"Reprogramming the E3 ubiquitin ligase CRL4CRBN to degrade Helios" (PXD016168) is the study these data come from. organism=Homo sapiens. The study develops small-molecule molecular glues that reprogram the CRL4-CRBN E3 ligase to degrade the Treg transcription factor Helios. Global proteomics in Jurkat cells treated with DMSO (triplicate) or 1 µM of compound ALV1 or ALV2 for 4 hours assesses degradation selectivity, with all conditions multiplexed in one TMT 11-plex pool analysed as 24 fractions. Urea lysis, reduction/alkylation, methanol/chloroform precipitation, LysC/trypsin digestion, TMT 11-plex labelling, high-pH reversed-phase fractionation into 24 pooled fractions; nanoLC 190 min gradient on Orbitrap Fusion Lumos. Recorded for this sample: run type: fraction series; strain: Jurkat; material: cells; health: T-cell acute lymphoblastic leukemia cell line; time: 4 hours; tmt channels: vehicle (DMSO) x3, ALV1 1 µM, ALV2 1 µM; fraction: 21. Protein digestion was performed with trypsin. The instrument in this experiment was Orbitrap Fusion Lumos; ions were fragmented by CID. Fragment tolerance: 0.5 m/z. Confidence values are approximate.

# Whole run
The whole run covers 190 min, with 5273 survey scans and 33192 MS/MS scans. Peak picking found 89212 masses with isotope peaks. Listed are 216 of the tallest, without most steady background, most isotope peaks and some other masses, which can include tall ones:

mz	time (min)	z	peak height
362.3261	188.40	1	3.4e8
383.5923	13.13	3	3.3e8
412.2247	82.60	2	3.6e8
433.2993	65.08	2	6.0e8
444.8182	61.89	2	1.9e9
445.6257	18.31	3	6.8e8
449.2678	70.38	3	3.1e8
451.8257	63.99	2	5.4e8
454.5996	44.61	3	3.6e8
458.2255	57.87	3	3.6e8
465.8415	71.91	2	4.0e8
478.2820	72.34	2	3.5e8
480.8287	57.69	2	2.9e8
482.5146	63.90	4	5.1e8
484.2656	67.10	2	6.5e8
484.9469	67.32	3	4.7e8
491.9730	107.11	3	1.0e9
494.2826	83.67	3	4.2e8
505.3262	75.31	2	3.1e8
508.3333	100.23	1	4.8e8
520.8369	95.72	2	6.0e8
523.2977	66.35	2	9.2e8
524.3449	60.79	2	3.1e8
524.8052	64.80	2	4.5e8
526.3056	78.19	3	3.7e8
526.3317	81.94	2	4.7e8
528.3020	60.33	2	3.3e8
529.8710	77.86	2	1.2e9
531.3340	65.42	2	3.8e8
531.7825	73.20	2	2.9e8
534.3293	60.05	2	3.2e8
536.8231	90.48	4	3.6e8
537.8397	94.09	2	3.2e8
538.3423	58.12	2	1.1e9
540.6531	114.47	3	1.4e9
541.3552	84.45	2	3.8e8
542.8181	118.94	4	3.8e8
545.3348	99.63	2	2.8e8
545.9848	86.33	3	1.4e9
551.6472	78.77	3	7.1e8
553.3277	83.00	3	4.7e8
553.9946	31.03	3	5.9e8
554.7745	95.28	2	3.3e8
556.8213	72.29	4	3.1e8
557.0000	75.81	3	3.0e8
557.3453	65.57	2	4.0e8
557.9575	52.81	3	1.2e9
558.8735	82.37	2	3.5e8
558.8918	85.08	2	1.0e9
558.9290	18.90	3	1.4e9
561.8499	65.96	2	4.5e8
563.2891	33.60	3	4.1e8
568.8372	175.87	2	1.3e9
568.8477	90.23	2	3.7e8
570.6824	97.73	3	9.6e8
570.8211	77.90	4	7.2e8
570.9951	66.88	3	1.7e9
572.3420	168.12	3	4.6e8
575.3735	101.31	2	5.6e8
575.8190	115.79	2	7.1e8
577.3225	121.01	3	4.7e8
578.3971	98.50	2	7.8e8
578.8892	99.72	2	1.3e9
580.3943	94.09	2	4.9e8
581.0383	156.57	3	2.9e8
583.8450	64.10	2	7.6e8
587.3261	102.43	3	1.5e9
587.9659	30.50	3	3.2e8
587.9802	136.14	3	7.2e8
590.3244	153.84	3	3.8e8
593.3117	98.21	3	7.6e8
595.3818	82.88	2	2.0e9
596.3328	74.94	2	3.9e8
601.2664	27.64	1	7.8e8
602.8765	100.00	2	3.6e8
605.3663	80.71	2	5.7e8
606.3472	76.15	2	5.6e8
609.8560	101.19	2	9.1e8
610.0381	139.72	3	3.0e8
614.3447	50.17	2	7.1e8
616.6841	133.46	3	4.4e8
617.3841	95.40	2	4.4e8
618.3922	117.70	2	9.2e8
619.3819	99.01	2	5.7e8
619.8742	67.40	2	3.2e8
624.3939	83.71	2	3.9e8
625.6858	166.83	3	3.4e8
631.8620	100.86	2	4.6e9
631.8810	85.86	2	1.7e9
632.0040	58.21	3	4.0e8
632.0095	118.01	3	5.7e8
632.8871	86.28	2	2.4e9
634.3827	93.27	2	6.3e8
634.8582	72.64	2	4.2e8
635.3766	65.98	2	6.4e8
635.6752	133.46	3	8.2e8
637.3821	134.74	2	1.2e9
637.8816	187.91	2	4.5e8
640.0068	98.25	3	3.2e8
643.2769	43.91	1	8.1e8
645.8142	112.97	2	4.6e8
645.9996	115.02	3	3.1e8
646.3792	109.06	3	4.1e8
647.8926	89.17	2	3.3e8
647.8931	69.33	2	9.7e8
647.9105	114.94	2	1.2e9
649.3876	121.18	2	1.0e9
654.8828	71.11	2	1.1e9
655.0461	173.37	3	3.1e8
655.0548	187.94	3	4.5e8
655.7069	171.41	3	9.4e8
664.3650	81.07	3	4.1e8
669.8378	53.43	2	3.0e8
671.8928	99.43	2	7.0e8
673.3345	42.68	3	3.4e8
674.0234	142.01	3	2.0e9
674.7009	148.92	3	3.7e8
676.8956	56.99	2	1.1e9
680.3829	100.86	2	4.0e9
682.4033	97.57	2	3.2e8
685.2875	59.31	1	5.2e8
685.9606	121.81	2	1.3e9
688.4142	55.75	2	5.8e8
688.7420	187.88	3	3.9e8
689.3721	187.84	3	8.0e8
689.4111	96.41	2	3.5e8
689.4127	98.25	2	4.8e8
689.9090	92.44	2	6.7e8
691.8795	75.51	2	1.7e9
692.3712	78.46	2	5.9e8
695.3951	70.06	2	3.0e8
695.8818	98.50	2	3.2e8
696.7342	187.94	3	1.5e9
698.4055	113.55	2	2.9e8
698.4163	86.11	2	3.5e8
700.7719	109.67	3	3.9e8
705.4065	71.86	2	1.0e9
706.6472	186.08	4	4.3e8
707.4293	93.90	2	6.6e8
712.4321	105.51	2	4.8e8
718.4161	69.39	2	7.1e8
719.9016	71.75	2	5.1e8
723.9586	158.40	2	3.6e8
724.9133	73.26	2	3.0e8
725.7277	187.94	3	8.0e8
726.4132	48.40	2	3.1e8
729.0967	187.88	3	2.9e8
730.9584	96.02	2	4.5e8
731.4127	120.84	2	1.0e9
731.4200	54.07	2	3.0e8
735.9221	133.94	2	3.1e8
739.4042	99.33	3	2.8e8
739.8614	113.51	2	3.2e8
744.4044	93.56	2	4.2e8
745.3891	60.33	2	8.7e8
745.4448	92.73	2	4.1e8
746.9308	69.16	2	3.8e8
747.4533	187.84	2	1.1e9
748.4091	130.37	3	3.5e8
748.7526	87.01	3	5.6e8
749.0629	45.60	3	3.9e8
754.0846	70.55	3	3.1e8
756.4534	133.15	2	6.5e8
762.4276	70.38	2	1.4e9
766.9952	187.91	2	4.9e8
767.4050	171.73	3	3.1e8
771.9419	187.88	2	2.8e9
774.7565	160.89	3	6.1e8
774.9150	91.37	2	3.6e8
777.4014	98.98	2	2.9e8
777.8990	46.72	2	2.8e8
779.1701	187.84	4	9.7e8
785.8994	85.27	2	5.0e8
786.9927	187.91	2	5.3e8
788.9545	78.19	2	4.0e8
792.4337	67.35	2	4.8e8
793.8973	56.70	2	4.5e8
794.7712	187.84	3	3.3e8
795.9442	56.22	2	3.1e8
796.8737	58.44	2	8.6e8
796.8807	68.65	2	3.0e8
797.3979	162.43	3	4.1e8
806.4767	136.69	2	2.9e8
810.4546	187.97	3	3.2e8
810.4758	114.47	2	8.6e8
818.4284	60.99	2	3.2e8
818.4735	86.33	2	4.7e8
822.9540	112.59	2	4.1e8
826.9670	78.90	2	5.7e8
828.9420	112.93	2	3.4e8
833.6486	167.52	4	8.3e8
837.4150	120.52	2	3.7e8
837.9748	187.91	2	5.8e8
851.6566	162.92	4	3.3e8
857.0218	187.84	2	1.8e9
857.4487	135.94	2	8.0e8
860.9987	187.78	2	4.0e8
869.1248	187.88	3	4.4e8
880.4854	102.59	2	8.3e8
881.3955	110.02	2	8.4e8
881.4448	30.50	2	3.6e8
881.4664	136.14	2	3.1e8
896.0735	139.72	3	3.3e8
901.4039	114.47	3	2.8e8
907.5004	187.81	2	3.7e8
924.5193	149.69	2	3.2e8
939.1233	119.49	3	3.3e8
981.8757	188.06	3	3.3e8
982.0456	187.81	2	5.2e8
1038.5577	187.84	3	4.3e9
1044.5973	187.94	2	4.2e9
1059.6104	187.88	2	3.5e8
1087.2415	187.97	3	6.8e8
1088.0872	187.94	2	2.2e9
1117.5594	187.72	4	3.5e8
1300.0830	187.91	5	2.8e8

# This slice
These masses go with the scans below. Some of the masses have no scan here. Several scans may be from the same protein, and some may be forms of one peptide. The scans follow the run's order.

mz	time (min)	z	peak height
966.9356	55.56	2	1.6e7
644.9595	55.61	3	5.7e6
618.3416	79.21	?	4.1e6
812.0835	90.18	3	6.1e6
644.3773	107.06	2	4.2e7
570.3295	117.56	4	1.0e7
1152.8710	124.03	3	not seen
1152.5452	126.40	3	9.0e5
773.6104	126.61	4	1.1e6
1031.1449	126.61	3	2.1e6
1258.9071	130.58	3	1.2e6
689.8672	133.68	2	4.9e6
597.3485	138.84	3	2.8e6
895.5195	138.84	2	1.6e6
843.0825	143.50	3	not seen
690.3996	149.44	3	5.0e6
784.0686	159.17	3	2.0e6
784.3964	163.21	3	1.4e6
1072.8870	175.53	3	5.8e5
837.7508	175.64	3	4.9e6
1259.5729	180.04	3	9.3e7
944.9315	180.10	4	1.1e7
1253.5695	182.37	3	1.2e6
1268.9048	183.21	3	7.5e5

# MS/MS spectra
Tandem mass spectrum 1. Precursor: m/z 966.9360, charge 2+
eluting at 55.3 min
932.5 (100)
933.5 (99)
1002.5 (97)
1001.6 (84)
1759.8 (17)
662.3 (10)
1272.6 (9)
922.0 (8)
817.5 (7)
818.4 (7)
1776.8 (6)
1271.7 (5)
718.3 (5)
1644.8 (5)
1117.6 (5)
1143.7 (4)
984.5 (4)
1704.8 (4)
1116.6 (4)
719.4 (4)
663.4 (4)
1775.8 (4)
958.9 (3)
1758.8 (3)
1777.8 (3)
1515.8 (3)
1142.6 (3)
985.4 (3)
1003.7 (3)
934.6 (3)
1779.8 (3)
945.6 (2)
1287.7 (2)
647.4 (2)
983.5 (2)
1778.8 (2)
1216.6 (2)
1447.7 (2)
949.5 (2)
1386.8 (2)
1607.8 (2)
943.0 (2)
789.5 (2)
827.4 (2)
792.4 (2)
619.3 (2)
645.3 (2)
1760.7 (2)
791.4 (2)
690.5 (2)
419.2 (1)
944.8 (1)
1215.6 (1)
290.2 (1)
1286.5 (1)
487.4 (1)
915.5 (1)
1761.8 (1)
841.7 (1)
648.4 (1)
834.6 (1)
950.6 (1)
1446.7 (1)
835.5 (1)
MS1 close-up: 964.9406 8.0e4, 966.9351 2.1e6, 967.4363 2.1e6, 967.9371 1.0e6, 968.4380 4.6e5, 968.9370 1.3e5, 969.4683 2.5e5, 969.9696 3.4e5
Fragment matches: 290.2 -> y2+ +DR | 419.2 -> y3+ +E | 662.3 -> y5+ +NE | 791.4 -> y6+ +E | 1001.6 -> y8+ +PI | 1116.6 -> y9+ +D | 487.4 -> b2+ +[TMT6plex]-PC[Carbamidomethyl] | 647.4 -> b3+ +C[Carbamidomethyl] | 718.3 -> b4+ +A | 817.5 -> b5+ +V | 932.5 -> b6+ +D | 1142.6 -> b8+ +PI | 1271.7 -> b9+ +E | 1758.8 -> b13+ | 983.5 -> y8-H2O+ | 984.5 -> y8-NH3+ | 619.3 -> a3+ | 648.4 -> b3+ iso1 | 663.4 -> y5+ iso1 | 985.4 -> y8-NH3+ iso1
Possible peptides: {"[TMT6plex]-PC[Carbamidomethyl]C[Carbamidomethyl]AVDPIENEEDR": "99%"}

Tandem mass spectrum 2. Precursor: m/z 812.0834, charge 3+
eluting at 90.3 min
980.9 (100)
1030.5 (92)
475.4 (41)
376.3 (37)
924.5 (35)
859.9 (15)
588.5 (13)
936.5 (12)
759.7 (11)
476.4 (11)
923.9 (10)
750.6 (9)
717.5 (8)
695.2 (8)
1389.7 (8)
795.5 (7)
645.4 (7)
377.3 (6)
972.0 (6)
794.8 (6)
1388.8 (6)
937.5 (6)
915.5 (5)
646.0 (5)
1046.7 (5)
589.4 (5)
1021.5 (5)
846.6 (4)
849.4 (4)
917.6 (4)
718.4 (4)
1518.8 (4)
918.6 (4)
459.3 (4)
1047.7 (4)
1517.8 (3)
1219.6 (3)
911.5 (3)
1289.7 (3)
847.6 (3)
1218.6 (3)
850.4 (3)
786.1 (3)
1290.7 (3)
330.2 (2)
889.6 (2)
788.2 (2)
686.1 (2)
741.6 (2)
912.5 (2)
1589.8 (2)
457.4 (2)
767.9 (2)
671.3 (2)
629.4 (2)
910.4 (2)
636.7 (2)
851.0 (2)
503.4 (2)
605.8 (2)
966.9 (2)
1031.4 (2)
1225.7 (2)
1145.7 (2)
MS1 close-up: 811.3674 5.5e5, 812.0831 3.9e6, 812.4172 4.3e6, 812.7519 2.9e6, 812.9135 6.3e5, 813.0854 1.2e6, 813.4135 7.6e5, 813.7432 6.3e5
Fragment matches: 376.3 -> y1+ +K[TMT6plex] | 475.4 -> y2+ +V | 588.5 -> y3+ +I | 717.5 -> y4+ +E | 846.6 -> y5+ +E | 917.6 -> y6+ +A | 459.3 -> y6++ | 1046.7 -> y7+ +E | 1145.7 -> y8+ +V | 503.4 -> b3+ +[TMT6plex]-N[Deamidated]GT | 849.4 -> b7+ | 936.5 -> b8+ +S | 1218.6 -> b11+ +PGQ | 1289.7 -> b12+ +A | 645.4 -> b12++ | 1388.8 -> b13+ +V | 695.2 -> b13++ | 1517.8 -> b14+ +E | 759.7 -> b14++ | 859.9 -> b16++ +AE | 923.9 -> b17++ +E | 980.9 -> b18++ +I | 686.1 -> b13-H2O++ | 377.3 -> y1+ iso1 | 476.4 -> y2+ iso1 | 589.4 -> y3+ iso1 | 718.4 -> y4+ iso1 | 847.6 -> y5+ iso1 | 850.4 -> b7+ iso1 | 937.5 -> b8+ iso1 | 1047.7 -> y7+ iso1 | 1290.7 -> b12+ iso1 | 1518.8 -> b14+ iso1
Possible peptides: {"[TMT6plex]-N[Deamidated]GTSGSDSPGQAVEAEEIVK[TMT6plex]": "99%"}

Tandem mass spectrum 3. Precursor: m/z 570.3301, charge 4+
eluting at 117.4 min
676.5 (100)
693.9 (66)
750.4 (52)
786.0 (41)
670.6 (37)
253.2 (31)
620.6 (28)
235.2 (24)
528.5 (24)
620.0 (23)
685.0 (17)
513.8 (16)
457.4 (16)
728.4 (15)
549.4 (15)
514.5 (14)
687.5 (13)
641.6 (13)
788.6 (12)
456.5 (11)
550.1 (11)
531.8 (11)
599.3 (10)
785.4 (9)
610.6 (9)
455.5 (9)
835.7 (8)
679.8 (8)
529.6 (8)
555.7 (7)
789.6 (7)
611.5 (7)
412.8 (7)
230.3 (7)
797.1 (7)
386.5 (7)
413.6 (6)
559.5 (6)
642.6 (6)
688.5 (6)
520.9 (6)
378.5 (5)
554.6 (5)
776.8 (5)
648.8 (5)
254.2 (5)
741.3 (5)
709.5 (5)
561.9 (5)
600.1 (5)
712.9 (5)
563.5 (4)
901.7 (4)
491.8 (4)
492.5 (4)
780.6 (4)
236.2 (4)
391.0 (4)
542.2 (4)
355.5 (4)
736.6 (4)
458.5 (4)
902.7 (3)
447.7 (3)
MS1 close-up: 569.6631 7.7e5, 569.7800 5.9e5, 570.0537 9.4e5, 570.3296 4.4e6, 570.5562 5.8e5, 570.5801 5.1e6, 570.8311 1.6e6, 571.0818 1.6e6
Fragment matches: 253.2 -> y2+ +PH | 610.6 -> y3+ +K[TMT6plex] | 709.5 -> y4+ +V | 780.6 -> y5+ +A | 728.4 -> y11++ | 531.8 -> y12+++ +H | 559.5 -> b3+ +[TMT6plex]-ETV | 687.5 -> b4+ +Q | 456.5 -> b6++ +HS | 513.8 -> b7++ +D | 563.5 -> b8++ +V | 620.0 -> b9++ +L | 693.9 -> b10++ +F | 785.4 -> b12++ +LA | 676.5 -> b14+++ +VK[TMT6plex] | 235.2 -> y2-H2O+ | 688.5 -> b4+ iso1
Possible peptides: {"[TMT6plex]-ETVQHSDVLFLAVK[TMT6plex]PH": "99%"}

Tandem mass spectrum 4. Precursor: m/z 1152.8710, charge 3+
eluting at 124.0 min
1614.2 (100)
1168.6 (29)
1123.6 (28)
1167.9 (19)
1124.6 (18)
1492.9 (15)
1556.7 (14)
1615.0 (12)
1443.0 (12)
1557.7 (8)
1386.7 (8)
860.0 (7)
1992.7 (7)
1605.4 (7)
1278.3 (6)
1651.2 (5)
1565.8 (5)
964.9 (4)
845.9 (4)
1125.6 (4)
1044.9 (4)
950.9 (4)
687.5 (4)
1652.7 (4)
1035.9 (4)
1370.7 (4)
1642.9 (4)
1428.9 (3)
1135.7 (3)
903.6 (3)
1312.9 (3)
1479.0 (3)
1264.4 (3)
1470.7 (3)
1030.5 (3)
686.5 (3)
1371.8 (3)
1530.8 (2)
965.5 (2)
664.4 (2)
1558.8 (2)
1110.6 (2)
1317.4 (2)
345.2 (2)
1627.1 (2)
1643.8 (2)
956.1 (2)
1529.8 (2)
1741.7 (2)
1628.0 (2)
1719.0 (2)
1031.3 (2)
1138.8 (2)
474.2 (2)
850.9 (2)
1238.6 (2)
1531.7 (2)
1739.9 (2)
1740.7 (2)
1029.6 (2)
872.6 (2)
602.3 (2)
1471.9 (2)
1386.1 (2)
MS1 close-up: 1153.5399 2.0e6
Fragment matches: 687.5 -> y6+ | 903.6 -> y8+ +SE | 1123.6 -> y10+ +GY | 1238.6 -> y11+ +D | 1529.8 -> y13+ +C[Carbamidomethyl]M | 1642.9 -> y14+ +I | 1739.9 -> y15+ +P | 1556.7 -> y29++ | 345.2 -> b1+ +[TMT6plex]-D | 474.2 -> b2+ +E | 602.3 -> b4+ +GA | 1029.6 -> b8+ | 1470.7 -> b13+ | 964.9 -> b17++ | 1044.9 -> b18++ +C[Carbamidomethyl] | 1167.9 -> b20++ +MD | 1124.6 -> y10+ iso1 | 1530.8 -> y13+ iso1 | 1643.8 -> y14+ iso1
Possible peptides: {"[TMT6plex]-DEGATGLRPSGTVSC[Carbamidomethyl]PIC[Carbamidomethyl]MDGYSEIVQN[Deamidated]GR": "85%", "[TMT6plex]-DEGATGLRPSGTVSC[Carbamidomethyl]PIC[Carbamidomethyl]MDGYSEIVQ[Deamidated]NGR": "10%"}

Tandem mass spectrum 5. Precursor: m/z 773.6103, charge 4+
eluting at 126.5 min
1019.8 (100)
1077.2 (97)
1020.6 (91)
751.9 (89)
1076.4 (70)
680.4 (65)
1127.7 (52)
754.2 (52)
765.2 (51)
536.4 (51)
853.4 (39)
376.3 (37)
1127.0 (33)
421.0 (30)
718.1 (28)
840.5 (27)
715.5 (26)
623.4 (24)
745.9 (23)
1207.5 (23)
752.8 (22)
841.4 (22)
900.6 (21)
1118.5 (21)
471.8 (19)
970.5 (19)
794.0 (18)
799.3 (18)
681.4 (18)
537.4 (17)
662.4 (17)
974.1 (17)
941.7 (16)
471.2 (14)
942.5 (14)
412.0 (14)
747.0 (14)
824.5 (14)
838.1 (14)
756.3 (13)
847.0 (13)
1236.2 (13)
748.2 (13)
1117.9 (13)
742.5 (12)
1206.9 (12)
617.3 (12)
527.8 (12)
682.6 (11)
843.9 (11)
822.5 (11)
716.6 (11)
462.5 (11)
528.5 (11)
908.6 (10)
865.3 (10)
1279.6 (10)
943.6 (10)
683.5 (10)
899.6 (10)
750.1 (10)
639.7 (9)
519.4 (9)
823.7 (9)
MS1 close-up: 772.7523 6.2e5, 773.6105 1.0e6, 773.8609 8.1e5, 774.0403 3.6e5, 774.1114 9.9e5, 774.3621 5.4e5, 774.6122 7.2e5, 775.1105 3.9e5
Fragment matches: 376.3 -> y1+ +K[TMT6plex] | 536.4 -> y2+ +C[Carbamidomethyl] | 623.4 -> y3+ +S | 680.4 -> y4+ +G | 840.5 -> y5+ +C[Carbamidomethyl] | 421.0 -> y5++ | 756.3 -> y11++ | 715.5 -> b4+ | 1019.8 -> b16++ | 1076.4 -> b17++ +L | 1127.0 -> b18++ +T | 1206.9 -> b19++ +C[Carbamidomethyl] | 519.4 -> y2-NH3+ | 662.4 -> y4-H2O+ | 941.7 -> b14++ or y6+ | 537.4 -> y2+ iso1 | 681.4 -> y4+ iso1 | 716.6 -> b4+ iso1
Possible peptides: {"[TMT6plex]-LC[Carbamidomethyl]LVC[Carbamidomethyl]SDEASGC[Carbamidomethyl]HYGVLTC[Carbamidomethyl]GSC[Carbamidomethyl]K[TMT6plex]": "99%"}

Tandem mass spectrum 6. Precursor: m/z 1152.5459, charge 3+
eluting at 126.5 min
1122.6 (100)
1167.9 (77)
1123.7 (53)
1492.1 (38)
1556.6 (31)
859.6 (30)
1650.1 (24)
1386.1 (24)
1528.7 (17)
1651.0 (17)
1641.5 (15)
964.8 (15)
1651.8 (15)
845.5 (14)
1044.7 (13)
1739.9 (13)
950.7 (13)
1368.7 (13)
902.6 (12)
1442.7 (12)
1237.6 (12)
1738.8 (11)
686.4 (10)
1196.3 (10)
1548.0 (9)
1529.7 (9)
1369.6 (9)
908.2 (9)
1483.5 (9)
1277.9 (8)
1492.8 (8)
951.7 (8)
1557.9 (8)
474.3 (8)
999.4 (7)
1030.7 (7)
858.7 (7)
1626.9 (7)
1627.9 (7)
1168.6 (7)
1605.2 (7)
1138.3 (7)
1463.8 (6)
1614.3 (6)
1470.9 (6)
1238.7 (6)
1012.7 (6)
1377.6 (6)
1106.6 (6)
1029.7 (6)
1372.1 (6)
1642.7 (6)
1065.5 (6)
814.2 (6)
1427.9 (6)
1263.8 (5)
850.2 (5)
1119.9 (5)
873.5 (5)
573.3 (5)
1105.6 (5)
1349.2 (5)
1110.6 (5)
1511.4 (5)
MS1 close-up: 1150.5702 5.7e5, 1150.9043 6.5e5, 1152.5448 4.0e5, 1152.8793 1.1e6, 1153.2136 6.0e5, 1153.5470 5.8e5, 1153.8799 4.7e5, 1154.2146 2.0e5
Against scan 4, the neutral mass is about 0.98 Da lighter. The peaks in common include that scan's b8+, b13+, b17++, b18++, b20++ and y29++.
Fragment matches: 573.3 -> y5+ | 686.4 -> y6+ +I | 902.6 -> y8+ +SE | 1065.5 -> y9+ +Y | 1122.6 -> y10+ +G | 1237.6 -> y11+ +D | 1368.7 -> y12+ +M | 1528.7 -> y13+ +C[Carbamidomethyl] | 1738.8 -> y15+ +PI | 1427.9 -> y26++ | 1556.6 -> y29++ +EGA | 873.5 -> b7+ | 1029.7 -> b8+ +R | 1470.9 -> b13+ | 1557.9 -> b14+ +S | 859.6 -> b15++ +C[Carbamidomethyl] | 908.2 -> b16++ +P | 964.8 -> b17++ +I | 1044.7 -> b18++ +C[Carbamidomethyl] | 1167.9 -> b20++ +MD | 1196.3 -> b21++ +G | 1277.9 -> b22++ +Y | 1386.1 -> b24++ +SE | 1641.5 -> b29++ | 1105.6 -> y10-NH3+ | 845.5 -> a7+ | 1492.1 -> y28++ or b26++ | 1123.7 -> y10+ iso1 | 1238.7 -> y11+ iso1 | 1369.6 -> y12+ iso1 | 1529.7 -> y13+ iso1 | 1739.9 -> y15+ iso1
Possible peptides: {"[TMT6plex]-DEGATGLRPSGTVSC[Carbamidomethyl]PIC[Carbamidomethyl]MDGYSEIVQNGR": "99%"}

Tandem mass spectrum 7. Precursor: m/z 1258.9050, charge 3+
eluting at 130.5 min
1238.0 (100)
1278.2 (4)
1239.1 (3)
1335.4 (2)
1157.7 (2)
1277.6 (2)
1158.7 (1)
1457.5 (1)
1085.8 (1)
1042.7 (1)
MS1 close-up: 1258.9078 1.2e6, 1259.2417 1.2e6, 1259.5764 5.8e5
Fragment matches: -
Possible peptides: no reliable match

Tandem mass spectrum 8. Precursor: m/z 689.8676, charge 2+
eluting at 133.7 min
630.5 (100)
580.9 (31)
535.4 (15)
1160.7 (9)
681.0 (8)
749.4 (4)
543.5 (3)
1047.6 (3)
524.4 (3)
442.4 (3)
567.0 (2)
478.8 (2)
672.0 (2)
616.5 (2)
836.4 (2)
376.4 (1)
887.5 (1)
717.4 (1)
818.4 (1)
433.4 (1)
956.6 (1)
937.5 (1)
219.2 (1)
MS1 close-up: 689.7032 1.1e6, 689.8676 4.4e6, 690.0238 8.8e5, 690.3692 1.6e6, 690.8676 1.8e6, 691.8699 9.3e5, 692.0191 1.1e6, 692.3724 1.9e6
Fragment matches: 219.2 -> y2+ +VT | 749.4 -> y6+ | 442.4 -> b2+ +[TMT6plex]-LV | 543.5 -> b3+ +T | 630.5 -> b4+ +S | 887.5 -> b6+ +PC[Carbamidomethyl] | 1047.6 -> b7+ +C[Carbamidomethyl] | 1160.7 -> b8+ +I | 818.4 -> y7-H2O+ | 681.0 -> prec-H2O++
Possible peptides: {"[TMT6plex]-LVTSPC[Carbamidomethyl]C[Carbamidomethyl]IVT": "99%"}

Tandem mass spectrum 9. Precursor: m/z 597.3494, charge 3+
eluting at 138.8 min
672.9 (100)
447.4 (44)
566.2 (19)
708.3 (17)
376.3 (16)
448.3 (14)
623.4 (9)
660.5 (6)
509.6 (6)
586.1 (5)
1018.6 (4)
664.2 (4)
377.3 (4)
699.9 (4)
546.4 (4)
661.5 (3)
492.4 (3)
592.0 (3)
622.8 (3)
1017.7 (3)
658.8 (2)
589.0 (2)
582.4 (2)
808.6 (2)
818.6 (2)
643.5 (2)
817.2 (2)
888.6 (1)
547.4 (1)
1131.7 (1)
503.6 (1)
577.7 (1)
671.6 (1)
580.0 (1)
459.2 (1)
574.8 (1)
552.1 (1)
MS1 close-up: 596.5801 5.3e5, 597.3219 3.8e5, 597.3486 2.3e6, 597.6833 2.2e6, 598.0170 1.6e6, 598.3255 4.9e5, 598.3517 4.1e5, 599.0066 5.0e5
Fragment matches: 376.3 -> y1+ +K[TMT6plex] | 447.4 -> y2+ +A | 546.4 -> y3+ +V | 660.5 -> y4+ +N | 1017.7 -> b7+ | 509.6 -> b7++ | 566.2 -> b8++ +I | 622.8 -> b9++ +N | 708.3 -> b11++ +VA | 377.3 -> y1+ iso1 | 448.3 -> y2+ iso1 | 547.4 -> y3+ iso1 | 661.5 -> y4+ iso1
Possible peptides: {"[TMT6plex]-DTLLSEEINVAK[TMT6plex]": "98%"}

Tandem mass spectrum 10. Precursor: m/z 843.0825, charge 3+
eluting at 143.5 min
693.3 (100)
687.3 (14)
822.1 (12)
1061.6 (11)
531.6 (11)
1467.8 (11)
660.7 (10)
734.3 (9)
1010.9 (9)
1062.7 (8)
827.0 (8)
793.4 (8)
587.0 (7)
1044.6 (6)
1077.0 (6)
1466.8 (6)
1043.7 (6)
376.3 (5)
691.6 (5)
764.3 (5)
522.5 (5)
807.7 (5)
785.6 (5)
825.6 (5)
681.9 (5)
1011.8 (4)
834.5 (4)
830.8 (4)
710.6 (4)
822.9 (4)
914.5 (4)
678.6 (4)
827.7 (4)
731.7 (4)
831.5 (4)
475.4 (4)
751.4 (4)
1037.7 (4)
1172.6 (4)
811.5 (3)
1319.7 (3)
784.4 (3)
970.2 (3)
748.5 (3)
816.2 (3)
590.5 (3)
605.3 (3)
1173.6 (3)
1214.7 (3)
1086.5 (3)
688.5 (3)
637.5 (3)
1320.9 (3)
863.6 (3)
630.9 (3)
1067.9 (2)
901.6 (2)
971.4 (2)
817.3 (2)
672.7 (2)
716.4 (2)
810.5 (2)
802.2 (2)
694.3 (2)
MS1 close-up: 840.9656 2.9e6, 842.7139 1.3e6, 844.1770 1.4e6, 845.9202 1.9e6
Fragment matches: 376.3 -> y1+ +K[TMT6plex] | 590.5 -> y3+ +DV | 691.6 -> y4+ +T | 748.5 -> y5+ +G | 863.6 -> y6+ +D | 1061.6 -> y8+ +PT | 531.6 -> y8++ | 678.6 -> y10++ +FM[Oxidation] | 807.7 -> y12++ +EE | 751.4 -> b5+ | 914.5 -> b6+ +Y | 1172.6 -> b8+ +EE | 1319.7 -> b9+ +F | 660.7 -> b9++ | 1466.8 -> b10+ +M[Oxidation] | 1467.8 -> y11-NH3+ | 734.3 -> b10++ or y11-H2O++ | 1062.7 -> y8+ iso1 | 1173.6 -> b8+ iso1 | 1320.9 -> b9+ iso1
Possible peptides: {"[TMT6plex]-TGSYIYEEFM[Oxidation]PTDGTDVK[TMT6plex]": "99%"}

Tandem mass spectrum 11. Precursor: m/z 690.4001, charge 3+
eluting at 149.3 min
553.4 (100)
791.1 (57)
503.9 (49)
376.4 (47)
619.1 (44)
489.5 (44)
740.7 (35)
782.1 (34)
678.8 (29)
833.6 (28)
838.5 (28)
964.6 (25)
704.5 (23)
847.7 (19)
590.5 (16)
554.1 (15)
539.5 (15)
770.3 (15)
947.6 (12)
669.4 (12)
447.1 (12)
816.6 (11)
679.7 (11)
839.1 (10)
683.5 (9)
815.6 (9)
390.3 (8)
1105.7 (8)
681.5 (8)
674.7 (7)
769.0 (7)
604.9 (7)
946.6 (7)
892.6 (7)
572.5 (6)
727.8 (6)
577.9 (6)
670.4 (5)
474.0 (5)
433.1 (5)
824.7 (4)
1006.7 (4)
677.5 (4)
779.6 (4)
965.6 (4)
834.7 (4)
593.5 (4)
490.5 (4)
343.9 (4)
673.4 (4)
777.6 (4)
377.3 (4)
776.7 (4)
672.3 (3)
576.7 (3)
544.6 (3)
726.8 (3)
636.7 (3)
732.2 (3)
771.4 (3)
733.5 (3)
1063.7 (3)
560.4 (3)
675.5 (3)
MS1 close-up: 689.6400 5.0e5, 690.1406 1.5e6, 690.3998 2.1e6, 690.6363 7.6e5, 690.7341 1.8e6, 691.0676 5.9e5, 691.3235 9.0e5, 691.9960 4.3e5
Fragment matches: 376.4 -> y1+ +K[TMT6plex] | 489.5 -> y2+ +I | 590.5 -> y3+ +T | 704.5 -> y4+ +N | 833.6 -> y5+ +E | 964.6 -> y6+ +M | 1063.7 -> y7+ +V | 593.5 -> b3+ +[TMT6plex]-LIH | 779.6 -> b5+ +AD | 390.3 -> b5++ | 892.6 -> b6+ +I | 447.1 -> b6++ | 1006.7 -> b7+ +N | 503.9 -> b7++ | 1105.7 -> b8+ +V | 553.4 -> b8++ | 619.1 -> b9++ +M | 683.5 -> b10++ +E | 740.7 -> b11++ +N | 791.1 -> b12++ +T | 847.7 -> b13++ +I | 572.5 -> y3-H2O+ | 815.6 -> y5-H2O+ | 816.6 -> y5-NH3+ | 946.6 -> y6-H2O+ | 947.6 -> y6-NH3+ | 782.1 -> b12-H2O++ | 838.5 -> b13-H2O++ | 377.3 -> y1+ iso1 | 490.5 -> y2+ iso1 | 834.7 -> y5+ iso1 | 965.6 -> y6+ iso1
Possible peptides: {"[TMT6plex]-LIHADINVMENTIK[TMT6plex]": "99%"}

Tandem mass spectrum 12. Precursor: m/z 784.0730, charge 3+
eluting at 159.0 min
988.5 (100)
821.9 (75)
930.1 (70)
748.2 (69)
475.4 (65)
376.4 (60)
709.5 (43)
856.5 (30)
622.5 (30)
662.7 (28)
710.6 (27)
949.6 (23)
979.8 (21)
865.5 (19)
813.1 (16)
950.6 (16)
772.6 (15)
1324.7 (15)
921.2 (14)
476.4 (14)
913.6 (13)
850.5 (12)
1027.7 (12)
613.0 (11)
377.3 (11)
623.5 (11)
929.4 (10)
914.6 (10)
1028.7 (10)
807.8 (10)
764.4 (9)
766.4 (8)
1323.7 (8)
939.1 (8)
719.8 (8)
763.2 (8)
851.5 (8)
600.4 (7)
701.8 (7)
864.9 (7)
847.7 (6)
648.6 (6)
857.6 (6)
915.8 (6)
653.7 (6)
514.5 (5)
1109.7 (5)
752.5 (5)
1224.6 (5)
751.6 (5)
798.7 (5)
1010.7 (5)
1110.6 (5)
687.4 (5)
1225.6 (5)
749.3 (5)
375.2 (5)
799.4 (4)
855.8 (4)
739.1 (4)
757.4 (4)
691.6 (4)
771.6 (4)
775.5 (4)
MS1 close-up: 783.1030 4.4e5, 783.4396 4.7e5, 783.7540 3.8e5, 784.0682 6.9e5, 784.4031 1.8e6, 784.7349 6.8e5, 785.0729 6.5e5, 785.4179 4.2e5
Fragment matches: 376.4 -> y1+ +K[TMT6plex] | 475.4 -> y2+ +V | 622.5 -> y3+ +F | 709.5 -> y4+ +S | 856.5 -> y5+ +F | 913.6 -> y6+ +G | 1027.7 -> y7+ +N | 514.5 -> y7++ | 600.4 -> b4+ | 687.4 -> b5+ +S | 850.5 -> b6+ +Y | 949.6 -> b7+ +V | 1224.6 -> b9+ +C[Carbamidomethyl]D | 613.0 -> b9++ | 1323.7 -> b10+ +V | 662.7 -> b10++ | 748.2 -> b12++ +NG | 864.9 -> b14++ +FS | 691.6 -> y4-H2O+ | 1010.7 -> y7-NH3+ | 929.4 -> b15-H2O++ | 377.3 -> y1+ iso1 | 476.4 -> y2+ iso1 | 623.5 -> y3+ iso1 | 851.5 -> b6+ iso1 | 857.6 -> y5+ iso1 | 950.6 -> b7+ iso1 | 1028.7 -> y7+ iso1 | 1225.6 -> b9+ iso1
Possible peptides: {"[TMT6plex]-ANGQSYVC[Carbamidomethyl]DVNGFSFVK[TMT6plex]": "90%"}

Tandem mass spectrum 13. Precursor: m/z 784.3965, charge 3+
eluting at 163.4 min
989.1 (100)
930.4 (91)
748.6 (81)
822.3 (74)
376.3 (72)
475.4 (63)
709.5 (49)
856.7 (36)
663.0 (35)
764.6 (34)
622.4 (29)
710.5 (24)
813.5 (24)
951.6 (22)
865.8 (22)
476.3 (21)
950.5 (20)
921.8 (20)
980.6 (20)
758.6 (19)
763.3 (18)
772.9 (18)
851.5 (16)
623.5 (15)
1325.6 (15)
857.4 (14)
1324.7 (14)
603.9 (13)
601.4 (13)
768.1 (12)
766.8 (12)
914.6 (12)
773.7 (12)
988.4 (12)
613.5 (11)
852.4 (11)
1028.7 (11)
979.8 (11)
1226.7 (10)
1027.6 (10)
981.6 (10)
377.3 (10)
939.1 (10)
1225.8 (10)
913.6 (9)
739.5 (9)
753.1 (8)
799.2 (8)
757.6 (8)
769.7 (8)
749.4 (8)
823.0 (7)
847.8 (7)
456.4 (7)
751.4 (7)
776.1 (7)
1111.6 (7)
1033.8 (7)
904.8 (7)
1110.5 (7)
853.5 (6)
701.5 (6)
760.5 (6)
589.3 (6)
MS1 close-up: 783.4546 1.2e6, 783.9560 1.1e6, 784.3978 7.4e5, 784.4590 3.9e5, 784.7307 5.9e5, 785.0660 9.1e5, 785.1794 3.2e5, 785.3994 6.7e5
Relative to scan 12, the neutral mass is about 0.97 Da heavier. The peaks in common include that scan's b12++, y1+, y2+, y3+, y4+, y5+, y6+ and y7+.
Fragment matches: 376.3 -> y1+ +K[TMT6plex] | 475.4 -> y2+ +V | 622.4 -> y3+ +F | 709.5 -> y4+ +S | 856.7 -> y5+ +F | 913.6 -> y6+ +G | 1027.6 -> y7+ +N | 701.5 -> y10++ +C[Carbamidomethyl]DV | 751.4 -> y11++ +V | 601.4 -> b4+ | 851.5 -> b6+ +SY | 950.5 -> b7+ +V | 1110.5 -> b8+ +C[Carbamidomethyl] | 613.5 -> b9++ +D | 1324.7 -> b10+ +V | 663.0 -> b10++ | 748.6 -> b12++ +NG | 822.3 -> b13++ +F | 865.8 -> b14++ +S | 939.1 -> b15++ +F | 988.4 -> b16++ +V | 739.5 -> b12-H2O++ | 377.3 -> y1+ iso1 | 476.3 -> y2+ iso1 | 623.5 -> y3+ iso1 | 710.5 -> y4+ iso1
Possible peptides: {"[TMT6plex]-AN[Deamidated]GQSYVC[Carbamidomethyl]DVNGFSFVK[TMT6plex]": "85%", "[TMT6plex]-ANGQ[Deamidated]SYVC[Carbamidomethyl]DVNGFSFVK[TMT6plex]": "5%"}

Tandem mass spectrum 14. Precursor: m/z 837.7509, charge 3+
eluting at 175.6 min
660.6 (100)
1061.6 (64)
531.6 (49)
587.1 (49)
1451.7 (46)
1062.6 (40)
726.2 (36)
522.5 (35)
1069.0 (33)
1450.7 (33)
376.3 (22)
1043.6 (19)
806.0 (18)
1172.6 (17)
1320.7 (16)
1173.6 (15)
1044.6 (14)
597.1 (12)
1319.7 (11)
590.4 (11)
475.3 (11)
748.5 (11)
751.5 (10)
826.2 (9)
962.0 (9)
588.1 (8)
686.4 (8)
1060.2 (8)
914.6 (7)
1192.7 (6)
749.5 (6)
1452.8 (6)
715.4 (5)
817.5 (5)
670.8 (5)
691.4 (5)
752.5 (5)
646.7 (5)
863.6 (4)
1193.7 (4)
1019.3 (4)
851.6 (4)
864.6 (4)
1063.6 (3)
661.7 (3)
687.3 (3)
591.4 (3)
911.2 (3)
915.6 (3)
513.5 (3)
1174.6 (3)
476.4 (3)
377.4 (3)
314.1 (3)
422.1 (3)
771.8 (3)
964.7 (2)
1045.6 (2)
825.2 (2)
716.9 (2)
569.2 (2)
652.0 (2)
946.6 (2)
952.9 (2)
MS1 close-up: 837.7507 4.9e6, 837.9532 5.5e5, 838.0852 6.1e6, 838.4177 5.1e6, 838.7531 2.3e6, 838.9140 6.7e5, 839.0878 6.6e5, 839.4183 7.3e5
Relative to scan 10, the neutral mass is about 15.99 Da lighter. Recurring here: that scan's b9++, y1+, y3+, y4+, y5+, y6+, y8+ and y8++. Shifted by that mass: that scan's b10+ to 1450.7.
Fragment matches: 376.3 -> y1+ +K[TMT6plex] | 590.4 -> y3+ +DV | 691.4 -> y4+ +T | 748.5 -> y5+ +G | 863.6 -> y6+ +D | 964.7 -> y7+ +T | 1061.6 -> y8+ +P | 531.6 -> y8++ | 1192.7 -> y9+ +M | 597.1 -> y9++ | 751.5 -> b5+ | 914.6 -> b6+ +Y | 1043.6 -> b7+ +E | 522.5 -> b7++ | 1172.6 -> b8+ +E | 587.1 -> b8++ | 1319.7 -> b9+ +F | 660.6 -> b9++ | 1450.7 -> b10+ +M | 726.2 -> b10++ | 946.6 -> y7-H2O+ | 1451.7 -> y11-NH3+ | 716.9 -> b10-H2O++ | 475.3 -> b3+ or y2+ | 377.4 -> y1+ iso1 | 591.4 -> y3+ iso1 | 749.5 -> y5+ iso1 | 752.5 -> b5+ iso1 | 915.6 -> b6+ iso1 | 1173.6 -> b8+ iso1 | 1193.7 -> y9+ iso1 | 1452.8 -> y11-NH3+ iso1
Possible peptides: {"[TMT6plex]-TGSYIYEEFMPTDGTDVK[TMT6plex]": "99%"}

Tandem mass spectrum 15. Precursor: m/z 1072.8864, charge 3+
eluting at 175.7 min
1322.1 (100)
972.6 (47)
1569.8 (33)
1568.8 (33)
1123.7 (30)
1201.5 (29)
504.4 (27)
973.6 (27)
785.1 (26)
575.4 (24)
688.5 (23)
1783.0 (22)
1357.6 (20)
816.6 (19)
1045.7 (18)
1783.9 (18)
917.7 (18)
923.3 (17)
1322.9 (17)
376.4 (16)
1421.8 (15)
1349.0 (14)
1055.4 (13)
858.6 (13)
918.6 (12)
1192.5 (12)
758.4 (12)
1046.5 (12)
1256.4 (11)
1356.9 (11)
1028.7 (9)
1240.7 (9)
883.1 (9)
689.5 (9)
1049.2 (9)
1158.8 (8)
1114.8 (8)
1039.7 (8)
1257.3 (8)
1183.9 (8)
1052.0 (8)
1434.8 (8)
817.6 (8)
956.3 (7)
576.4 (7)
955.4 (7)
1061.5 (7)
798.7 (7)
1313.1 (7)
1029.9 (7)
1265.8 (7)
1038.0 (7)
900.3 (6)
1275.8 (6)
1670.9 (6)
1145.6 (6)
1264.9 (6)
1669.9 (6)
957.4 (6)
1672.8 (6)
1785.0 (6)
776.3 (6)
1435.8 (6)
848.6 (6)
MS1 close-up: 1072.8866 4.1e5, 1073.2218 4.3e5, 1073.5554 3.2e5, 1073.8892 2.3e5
Fragment matches: 376.4 -> y1+ +K[TMT6plex] | 504.4 -> y2+ +Q | 575.4 -> y3+ +A | 688.5 -> y4+ +L | 816.6 -> y5+ +Q | 917.7 -> y6+ +T | 1045.7 -> y7+ +Q | 1158.8 -> y8+ +L | 1434.8 -> y10+ +M[Oxidation]E | 858.6 -> b5+ | 972.6 -> b6+ +N | 1240.7 -> b9+ +PGN | 1568.8 -> b12+ +DNV | 785.1 -> b12++ | 1669.9 -> b13+ +T | 1783.0 -> b14+ +I | 1201.5 -> b19++ | 1322.1 -> b21++ +QL | 1357.6 -> b22++ +A | 798.7 -> y5-H2O+ | 1028.7 -> y7-NH3+ | 883.1 -> b14-H2O++ | 1256.4 -> b20-H2O++ | 576.4 -> y3+ iso1 | 689.5 -> y4+ iso1 | 817.6 -> y5+ iso1 | 918.6 -> y6+ iso1 | 973.6 -> b6+ iso1 | 1029.9 -> y7-NH3+ iso1 | 1435.8 -> y10+ iso1 | 1569.8 -> b12+ iso1 | 1670.9 -> b13+ iso1 | 1783.9 -> b14+ iso1
Possible peptides: {"[TMT6plex]-LEQEENPGNDNVTIM[Oxidation]ELQTQLAQK[TMT6plex]": "99%"}

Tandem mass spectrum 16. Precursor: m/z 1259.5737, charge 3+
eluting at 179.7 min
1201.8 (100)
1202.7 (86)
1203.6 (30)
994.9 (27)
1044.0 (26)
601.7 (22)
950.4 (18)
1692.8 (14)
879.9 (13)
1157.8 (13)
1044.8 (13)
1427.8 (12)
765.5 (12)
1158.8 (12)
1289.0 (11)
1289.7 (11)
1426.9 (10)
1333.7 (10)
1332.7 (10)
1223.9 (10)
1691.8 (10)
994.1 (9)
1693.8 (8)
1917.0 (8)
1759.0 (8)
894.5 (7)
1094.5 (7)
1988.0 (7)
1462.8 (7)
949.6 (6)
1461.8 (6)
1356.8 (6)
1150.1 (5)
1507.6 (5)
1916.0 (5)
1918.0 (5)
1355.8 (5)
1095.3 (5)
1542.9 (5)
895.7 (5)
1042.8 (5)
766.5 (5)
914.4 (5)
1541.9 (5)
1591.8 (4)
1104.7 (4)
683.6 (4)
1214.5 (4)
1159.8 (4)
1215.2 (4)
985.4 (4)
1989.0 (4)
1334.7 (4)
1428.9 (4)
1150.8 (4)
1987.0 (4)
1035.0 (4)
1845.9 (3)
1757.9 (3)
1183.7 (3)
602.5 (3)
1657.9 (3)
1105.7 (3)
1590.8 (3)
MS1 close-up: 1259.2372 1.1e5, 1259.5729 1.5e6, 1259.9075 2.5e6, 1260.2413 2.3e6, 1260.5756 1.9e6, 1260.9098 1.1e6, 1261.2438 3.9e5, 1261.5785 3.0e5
Fragment matches: 765.5 -> y7+ | 894.5 -> y8+ +E | 1104.7 -> y10+ +PL | 1201.8 -> y11+ +P | 601.7 -> y11++ | 1332.7 -> y12+ +M | 1461.8 -> y13+ +E | 1590.8 -> y14+ +E | 1691.8 -> y15+ +T | 683.6 -> b5+ | 1042.8 -> b8+ +DED | 1157.8 -> b9+ +D | 1355.8 -> b11+ +PT | 1426.9 -> b12+ +A | 1541.9 -> b13+ +D | 1757.9 -> b15+ +DT | 1987.0 -> b18+ +SAA | 994.1 -> b18++ | 1044.0 -> b19++ +V | 1289.0 -> b23++ | 1183.7 -> y11-H2O+ | 949.6 -> b17-H2O++ | 766.5 -> y7+ iso1 | 895.7 -> y8+ iso1 | 1105.7 -> y10+ iso1 | 1202.7 -> y11+ iso1 | 1333.7 -> y12+ iso1 | 1542.9 -> b13+ iso1
Possible peptides: {"[TMT6plex]-LGLGIDEDDPTADDTSAAVTEEMPPLEGDDDTSR": "99%"}

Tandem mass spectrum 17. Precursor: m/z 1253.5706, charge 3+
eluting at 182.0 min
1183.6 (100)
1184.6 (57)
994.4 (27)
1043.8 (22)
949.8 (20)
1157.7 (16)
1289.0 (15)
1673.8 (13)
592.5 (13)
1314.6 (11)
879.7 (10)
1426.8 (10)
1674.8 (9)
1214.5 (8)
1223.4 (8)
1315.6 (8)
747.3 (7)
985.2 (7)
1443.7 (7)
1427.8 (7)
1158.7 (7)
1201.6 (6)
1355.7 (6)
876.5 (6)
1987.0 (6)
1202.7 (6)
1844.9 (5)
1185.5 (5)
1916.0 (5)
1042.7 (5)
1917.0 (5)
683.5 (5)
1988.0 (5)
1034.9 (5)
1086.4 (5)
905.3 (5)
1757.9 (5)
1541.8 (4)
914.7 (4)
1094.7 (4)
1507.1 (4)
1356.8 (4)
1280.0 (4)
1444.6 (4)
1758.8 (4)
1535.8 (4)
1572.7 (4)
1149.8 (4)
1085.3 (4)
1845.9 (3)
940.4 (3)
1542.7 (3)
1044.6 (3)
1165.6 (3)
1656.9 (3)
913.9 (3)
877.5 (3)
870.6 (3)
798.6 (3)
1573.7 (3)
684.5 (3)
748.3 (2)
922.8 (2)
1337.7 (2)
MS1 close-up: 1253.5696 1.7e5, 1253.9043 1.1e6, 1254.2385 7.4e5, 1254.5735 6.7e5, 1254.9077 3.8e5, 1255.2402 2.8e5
Fragment matches: 747.3 -> y7+ | 876.5 -> y8+ +E | 1086.4 -> y10+ +PL | 1183.6 -> y11+ +P | 592.5 -> y11++ | 1314.6 -> y12+ +M | 1443.7 -> y13+ +E | 1572.7 -> y14+ +E | 1673.8 -> y15+ +T | 683.5 -> b5+ | 798.6 -> b6+ +D | 1042.7 -> b8+ +ED | 1157.7 -> b9+ +D | 1355.7 -> b11+ +PT | 1426.8 -> b12+ +A | 1541.8 -> b13+ +D | 1656.9 -> b14+ +D | 1757.9 -> b15+ +T | 879.7 -> b15++ | 1844.9 -> b16+ +S | 1916.0 -> b17+ +A | 1987.0 -> b18+ +A | 994.4 -> b18++ | 1043.8 -> b19++ +V | 1223.4 -> b22++ +TEE | 1289.0 -> b23++ +M | 1165.6 -> y11-H2O+ | 949.8 -> b17-H2O++ or y18-NH3++ | 1214.5 -> b22-H2O++ or b22-NH3++ | 684.5 -> b5+ iso1 | 748.3 -> y7+ iso1 | 877.5 -> y8+ iso1 | 1184.6 -> y11+ iso1 | 1315.6 -> y12+ iso1 | 1356.8 -> b11+ iso1 | 1427.8 -> b12+ iso1 | 1444.6 -> y13+ iso1 | 1542.7 -> b13+ iso1 | 1573.7 -> y14+ iso1 | 1674.8 -> y15+ iso1 | 1758.8 -> b15+ iso1 | 1845.9 -> b16+ iso1 | 1917.0 -> b17+ iso1 | 1988.0 -> b18+ iso1
Possible peptides: {"[TMT6plex]-LGLGIDEDDPTADDTSAAVTEEMPPLEGDDD[Dehydrated]TSR": "20%", "[TMT6plex]-LGLGIDEDDPTADDTSAAVTEEMPPLEGD[Dehydrated]DDTSR": "20%", "[TMT6plex]-LGLGIDEDDPTADDTSAAVTEEMPPLEGDD[Dehydrated]DTSR": "20%", "[TMT6plex]-LGLGIDEDDPTADDTSAAVTEEMPPLEGDDDTS[Dehydrated]R": "15%", "other": "25%"}

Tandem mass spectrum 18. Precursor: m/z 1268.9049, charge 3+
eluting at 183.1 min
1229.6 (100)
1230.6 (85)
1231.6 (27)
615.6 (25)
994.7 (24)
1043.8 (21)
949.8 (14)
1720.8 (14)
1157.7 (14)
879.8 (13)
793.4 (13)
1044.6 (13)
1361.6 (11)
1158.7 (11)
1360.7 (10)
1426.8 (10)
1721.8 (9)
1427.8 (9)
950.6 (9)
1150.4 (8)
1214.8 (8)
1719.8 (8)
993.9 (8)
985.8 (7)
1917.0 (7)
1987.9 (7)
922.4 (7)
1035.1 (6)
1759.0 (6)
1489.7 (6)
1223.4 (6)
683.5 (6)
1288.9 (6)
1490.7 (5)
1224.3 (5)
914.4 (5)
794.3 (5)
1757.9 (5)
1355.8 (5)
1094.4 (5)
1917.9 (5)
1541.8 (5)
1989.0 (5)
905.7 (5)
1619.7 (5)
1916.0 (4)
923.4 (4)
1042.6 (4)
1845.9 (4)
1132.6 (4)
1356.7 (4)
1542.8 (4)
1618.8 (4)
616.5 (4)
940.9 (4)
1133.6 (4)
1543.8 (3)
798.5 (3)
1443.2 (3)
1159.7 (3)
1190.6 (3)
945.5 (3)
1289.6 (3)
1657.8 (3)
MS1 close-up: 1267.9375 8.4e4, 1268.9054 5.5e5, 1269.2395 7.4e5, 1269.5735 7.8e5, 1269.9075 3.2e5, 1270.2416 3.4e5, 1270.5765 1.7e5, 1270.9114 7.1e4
Fragment matches: 793.4 -> y7+ | 922.4 -> y8+ +E | 1229.6 -> y11+ +PPL | 615.6 -> y11++ | 1360.7 -> y12+ +M | 1489.7 -> y13+ +E | 1719.8 -> y15+ +TE | 945.5 -> y17++ +AV | 683.5 -> b5+ | 798.5 -> b6+ +D | 1042.6 -> b8+ +ED | 1157.7 -> b9+ +D | 1355.8 -> b11+ +PT | 1426.8 -> b12+ +A | 1541.8 -> b13+ +D | 1757.9 -> b15+ +DT | 1916.0 -> b17+ +SA | 1043.8 -> b19++ +AV | 1223.4 -> b22++ +TEE | 1288.9 -> b23++ +M | 949.8 -> b17-H2O++ | 794.3 -> y7+ iso1 | 923.4 -> y8+ iso1 | 1230.6 -> y11+ iso1 | 1356.7 -> b11+ iso1 | 1361.6 -> y12+ iso1 | 1427.8 -> b12+ iso1 | 1490.7 -> y13+ iso1 | 1542.8 -> b13+ iso1
Possible peptides: {"[TMT6plex]-LGLGIDEDDPTADDTSAAVTEEMPPLEGDDDTS[Formyl]R": "45%", "[TMT6plex]-LGLGIDEDDPTADDTSAAVTEEMPPLEGDDDT[Formyl]SR": "30%", "other": "25%"}

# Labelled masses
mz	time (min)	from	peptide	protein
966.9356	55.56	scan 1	[TMT6plex]-PC[Carbamidomethyl]C[Carbamidomethyl]AVDPIENEEDR	UBR4
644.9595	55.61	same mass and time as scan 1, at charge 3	[TMT6plex]-PC[Carbamidomethyl]C[Carbamidomethyl]AVDPIENEEDR	UBR4
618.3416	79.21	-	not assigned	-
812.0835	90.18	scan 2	[TMT6plex]-N[Deamidated]GTSGSDSPGQAVEAEEIVK[TMT6plex]	CTDSPL2
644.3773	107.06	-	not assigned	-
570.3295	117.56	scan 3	[TMT6plex]-ETVQHSDVLFLAVK[TMT6plex]PH	PYCR1
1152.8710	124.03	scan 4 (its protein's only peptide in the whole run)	[TMT6plex]-DEGATGLRPSGTVSC[Carbamidomethyl]PIC[Carbamidomethyl]MDGYSEIVQN[Deamidated]GR (site uncertain)	RNF4 (rests on one peptide)
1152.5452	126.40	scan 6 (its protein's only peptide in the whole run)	[TMT6plex]-DEGATGLRPSGTVSC[Carbamidomethyl]PIC[Carbamidomethyl]MDGYSEIVQNGR	RNF4 (rests on one peptide)
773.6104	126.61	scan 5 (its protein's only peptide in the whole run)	[TMT6plex]-LC[Carbamidomethyl]LVC[Carbamidomethyl]SDEASGC[Carbamidomethyl]HYGVLTC[Carbamidomethyl]GSC[Carbamidomethyl]K[TMT6plex]	NR3C1 (rests on one peptide)
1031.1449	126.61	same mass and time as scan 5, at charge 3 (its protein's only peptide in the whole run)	[TMT6plex]-LC[Carbamidomethyl]LVC[Carbamidomethyl]SDEASGC[Carbamidomethyl]HYGVLTC[Carbamidomethyl]GSC[Carbamidomethyl]K[TMT6plex]	NR3C1 (rests on one peptide)
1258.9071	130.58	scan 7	not assigned	-
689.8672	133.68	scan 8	[TMT6plex]-LVTSPC[Carbamidomethyl]C[Carbamidomethyl]IVT	HSP90AA1
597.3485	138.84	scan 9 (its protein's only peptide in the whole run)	[TMT6plex]-DTLLSEEINVAK[TMT6plex]	HELQ (rests on one peptide)
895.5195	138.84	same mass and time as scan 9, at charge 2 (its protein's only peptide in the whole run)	[TMT6plex]-DTLLSEEINVAK[TMT6plex]	HELQ (rests on one peptide)
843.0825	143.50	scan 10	[TMT6plex]-TGSYIYEEFM[Oxidation]PTDGTDVK[TMT6plex]	PPIP5K2 (or a close relative)
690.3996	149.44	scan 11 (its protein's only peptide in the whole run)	[TMT6plex]-LIHADINVMENTIK[TMT6plex]	ZC4H2 (rests on one peptide)
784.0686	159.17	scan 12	[TMT6plex]-ANGQSYVC[Carbamidomethyl]DVNGFSFVK[TMT6plex]	PPIP5K2
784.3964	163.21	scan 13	[TMT6plex]-AN[Deamidated]GQSYVC[Carbamidomethyl]DVNGFSFVK[TMT6plex] (site uncertain)	PPIP5K2
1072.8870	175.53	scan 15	[TMT6plex]-LEQEENPGNDNVTIM[Oxidation]ELQTQLAQK[TMT6plex]	GOLGA4
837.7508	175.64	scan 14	[TMT6plex]-TGSYIYEEFMPTDGTDVK[TMT6plex]	PPIP5K2 (or a close relative)
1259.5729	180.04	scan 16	[TMT6plex]-LGLGIDEDDPTADDTSAAVTEEMPPLEGDDDTSR	HSP90AA1
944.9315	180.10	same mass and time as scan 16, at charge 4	[TMT6plex]-LGLGIDEDDPTADDTSAAVTEEMPPLEGDDDTSR	HSP90AA1
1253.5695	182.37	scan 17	[TMT6plex]-LGLGIDEDDPTADDTSAAVTEEMPPLEGDDD[Dehydrated]TSR (only a guess)	HSP90AA1, if the peptide is right
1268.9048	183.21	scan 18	[TMT6plex]-LGLGIDEDDPTADDTSAAVTEEMPPLEGDDDTS[Formyl]R (only a guess)	HSP90AA1, if the peptide is right

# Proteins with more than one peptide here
- Scans 8 and 16: 2 peptides of Heat shock protein HSP 90-alpha (HSP90AA1, P07900). These scans cover residues 592-601 and 694-727 of its 732 residues. Scans 17 and 18 may belong here too.
- Scans 10, 12, 13 and 14: 2 peptides of Inositol hexakisphosphate and diphosphoinositol-pentakisphosphate kinase 2 (PPIP5K2, O43314). These scans cover residues 231-248 and 313-329 of its 1243 residues. 1 of the peptides could also come from a close relative.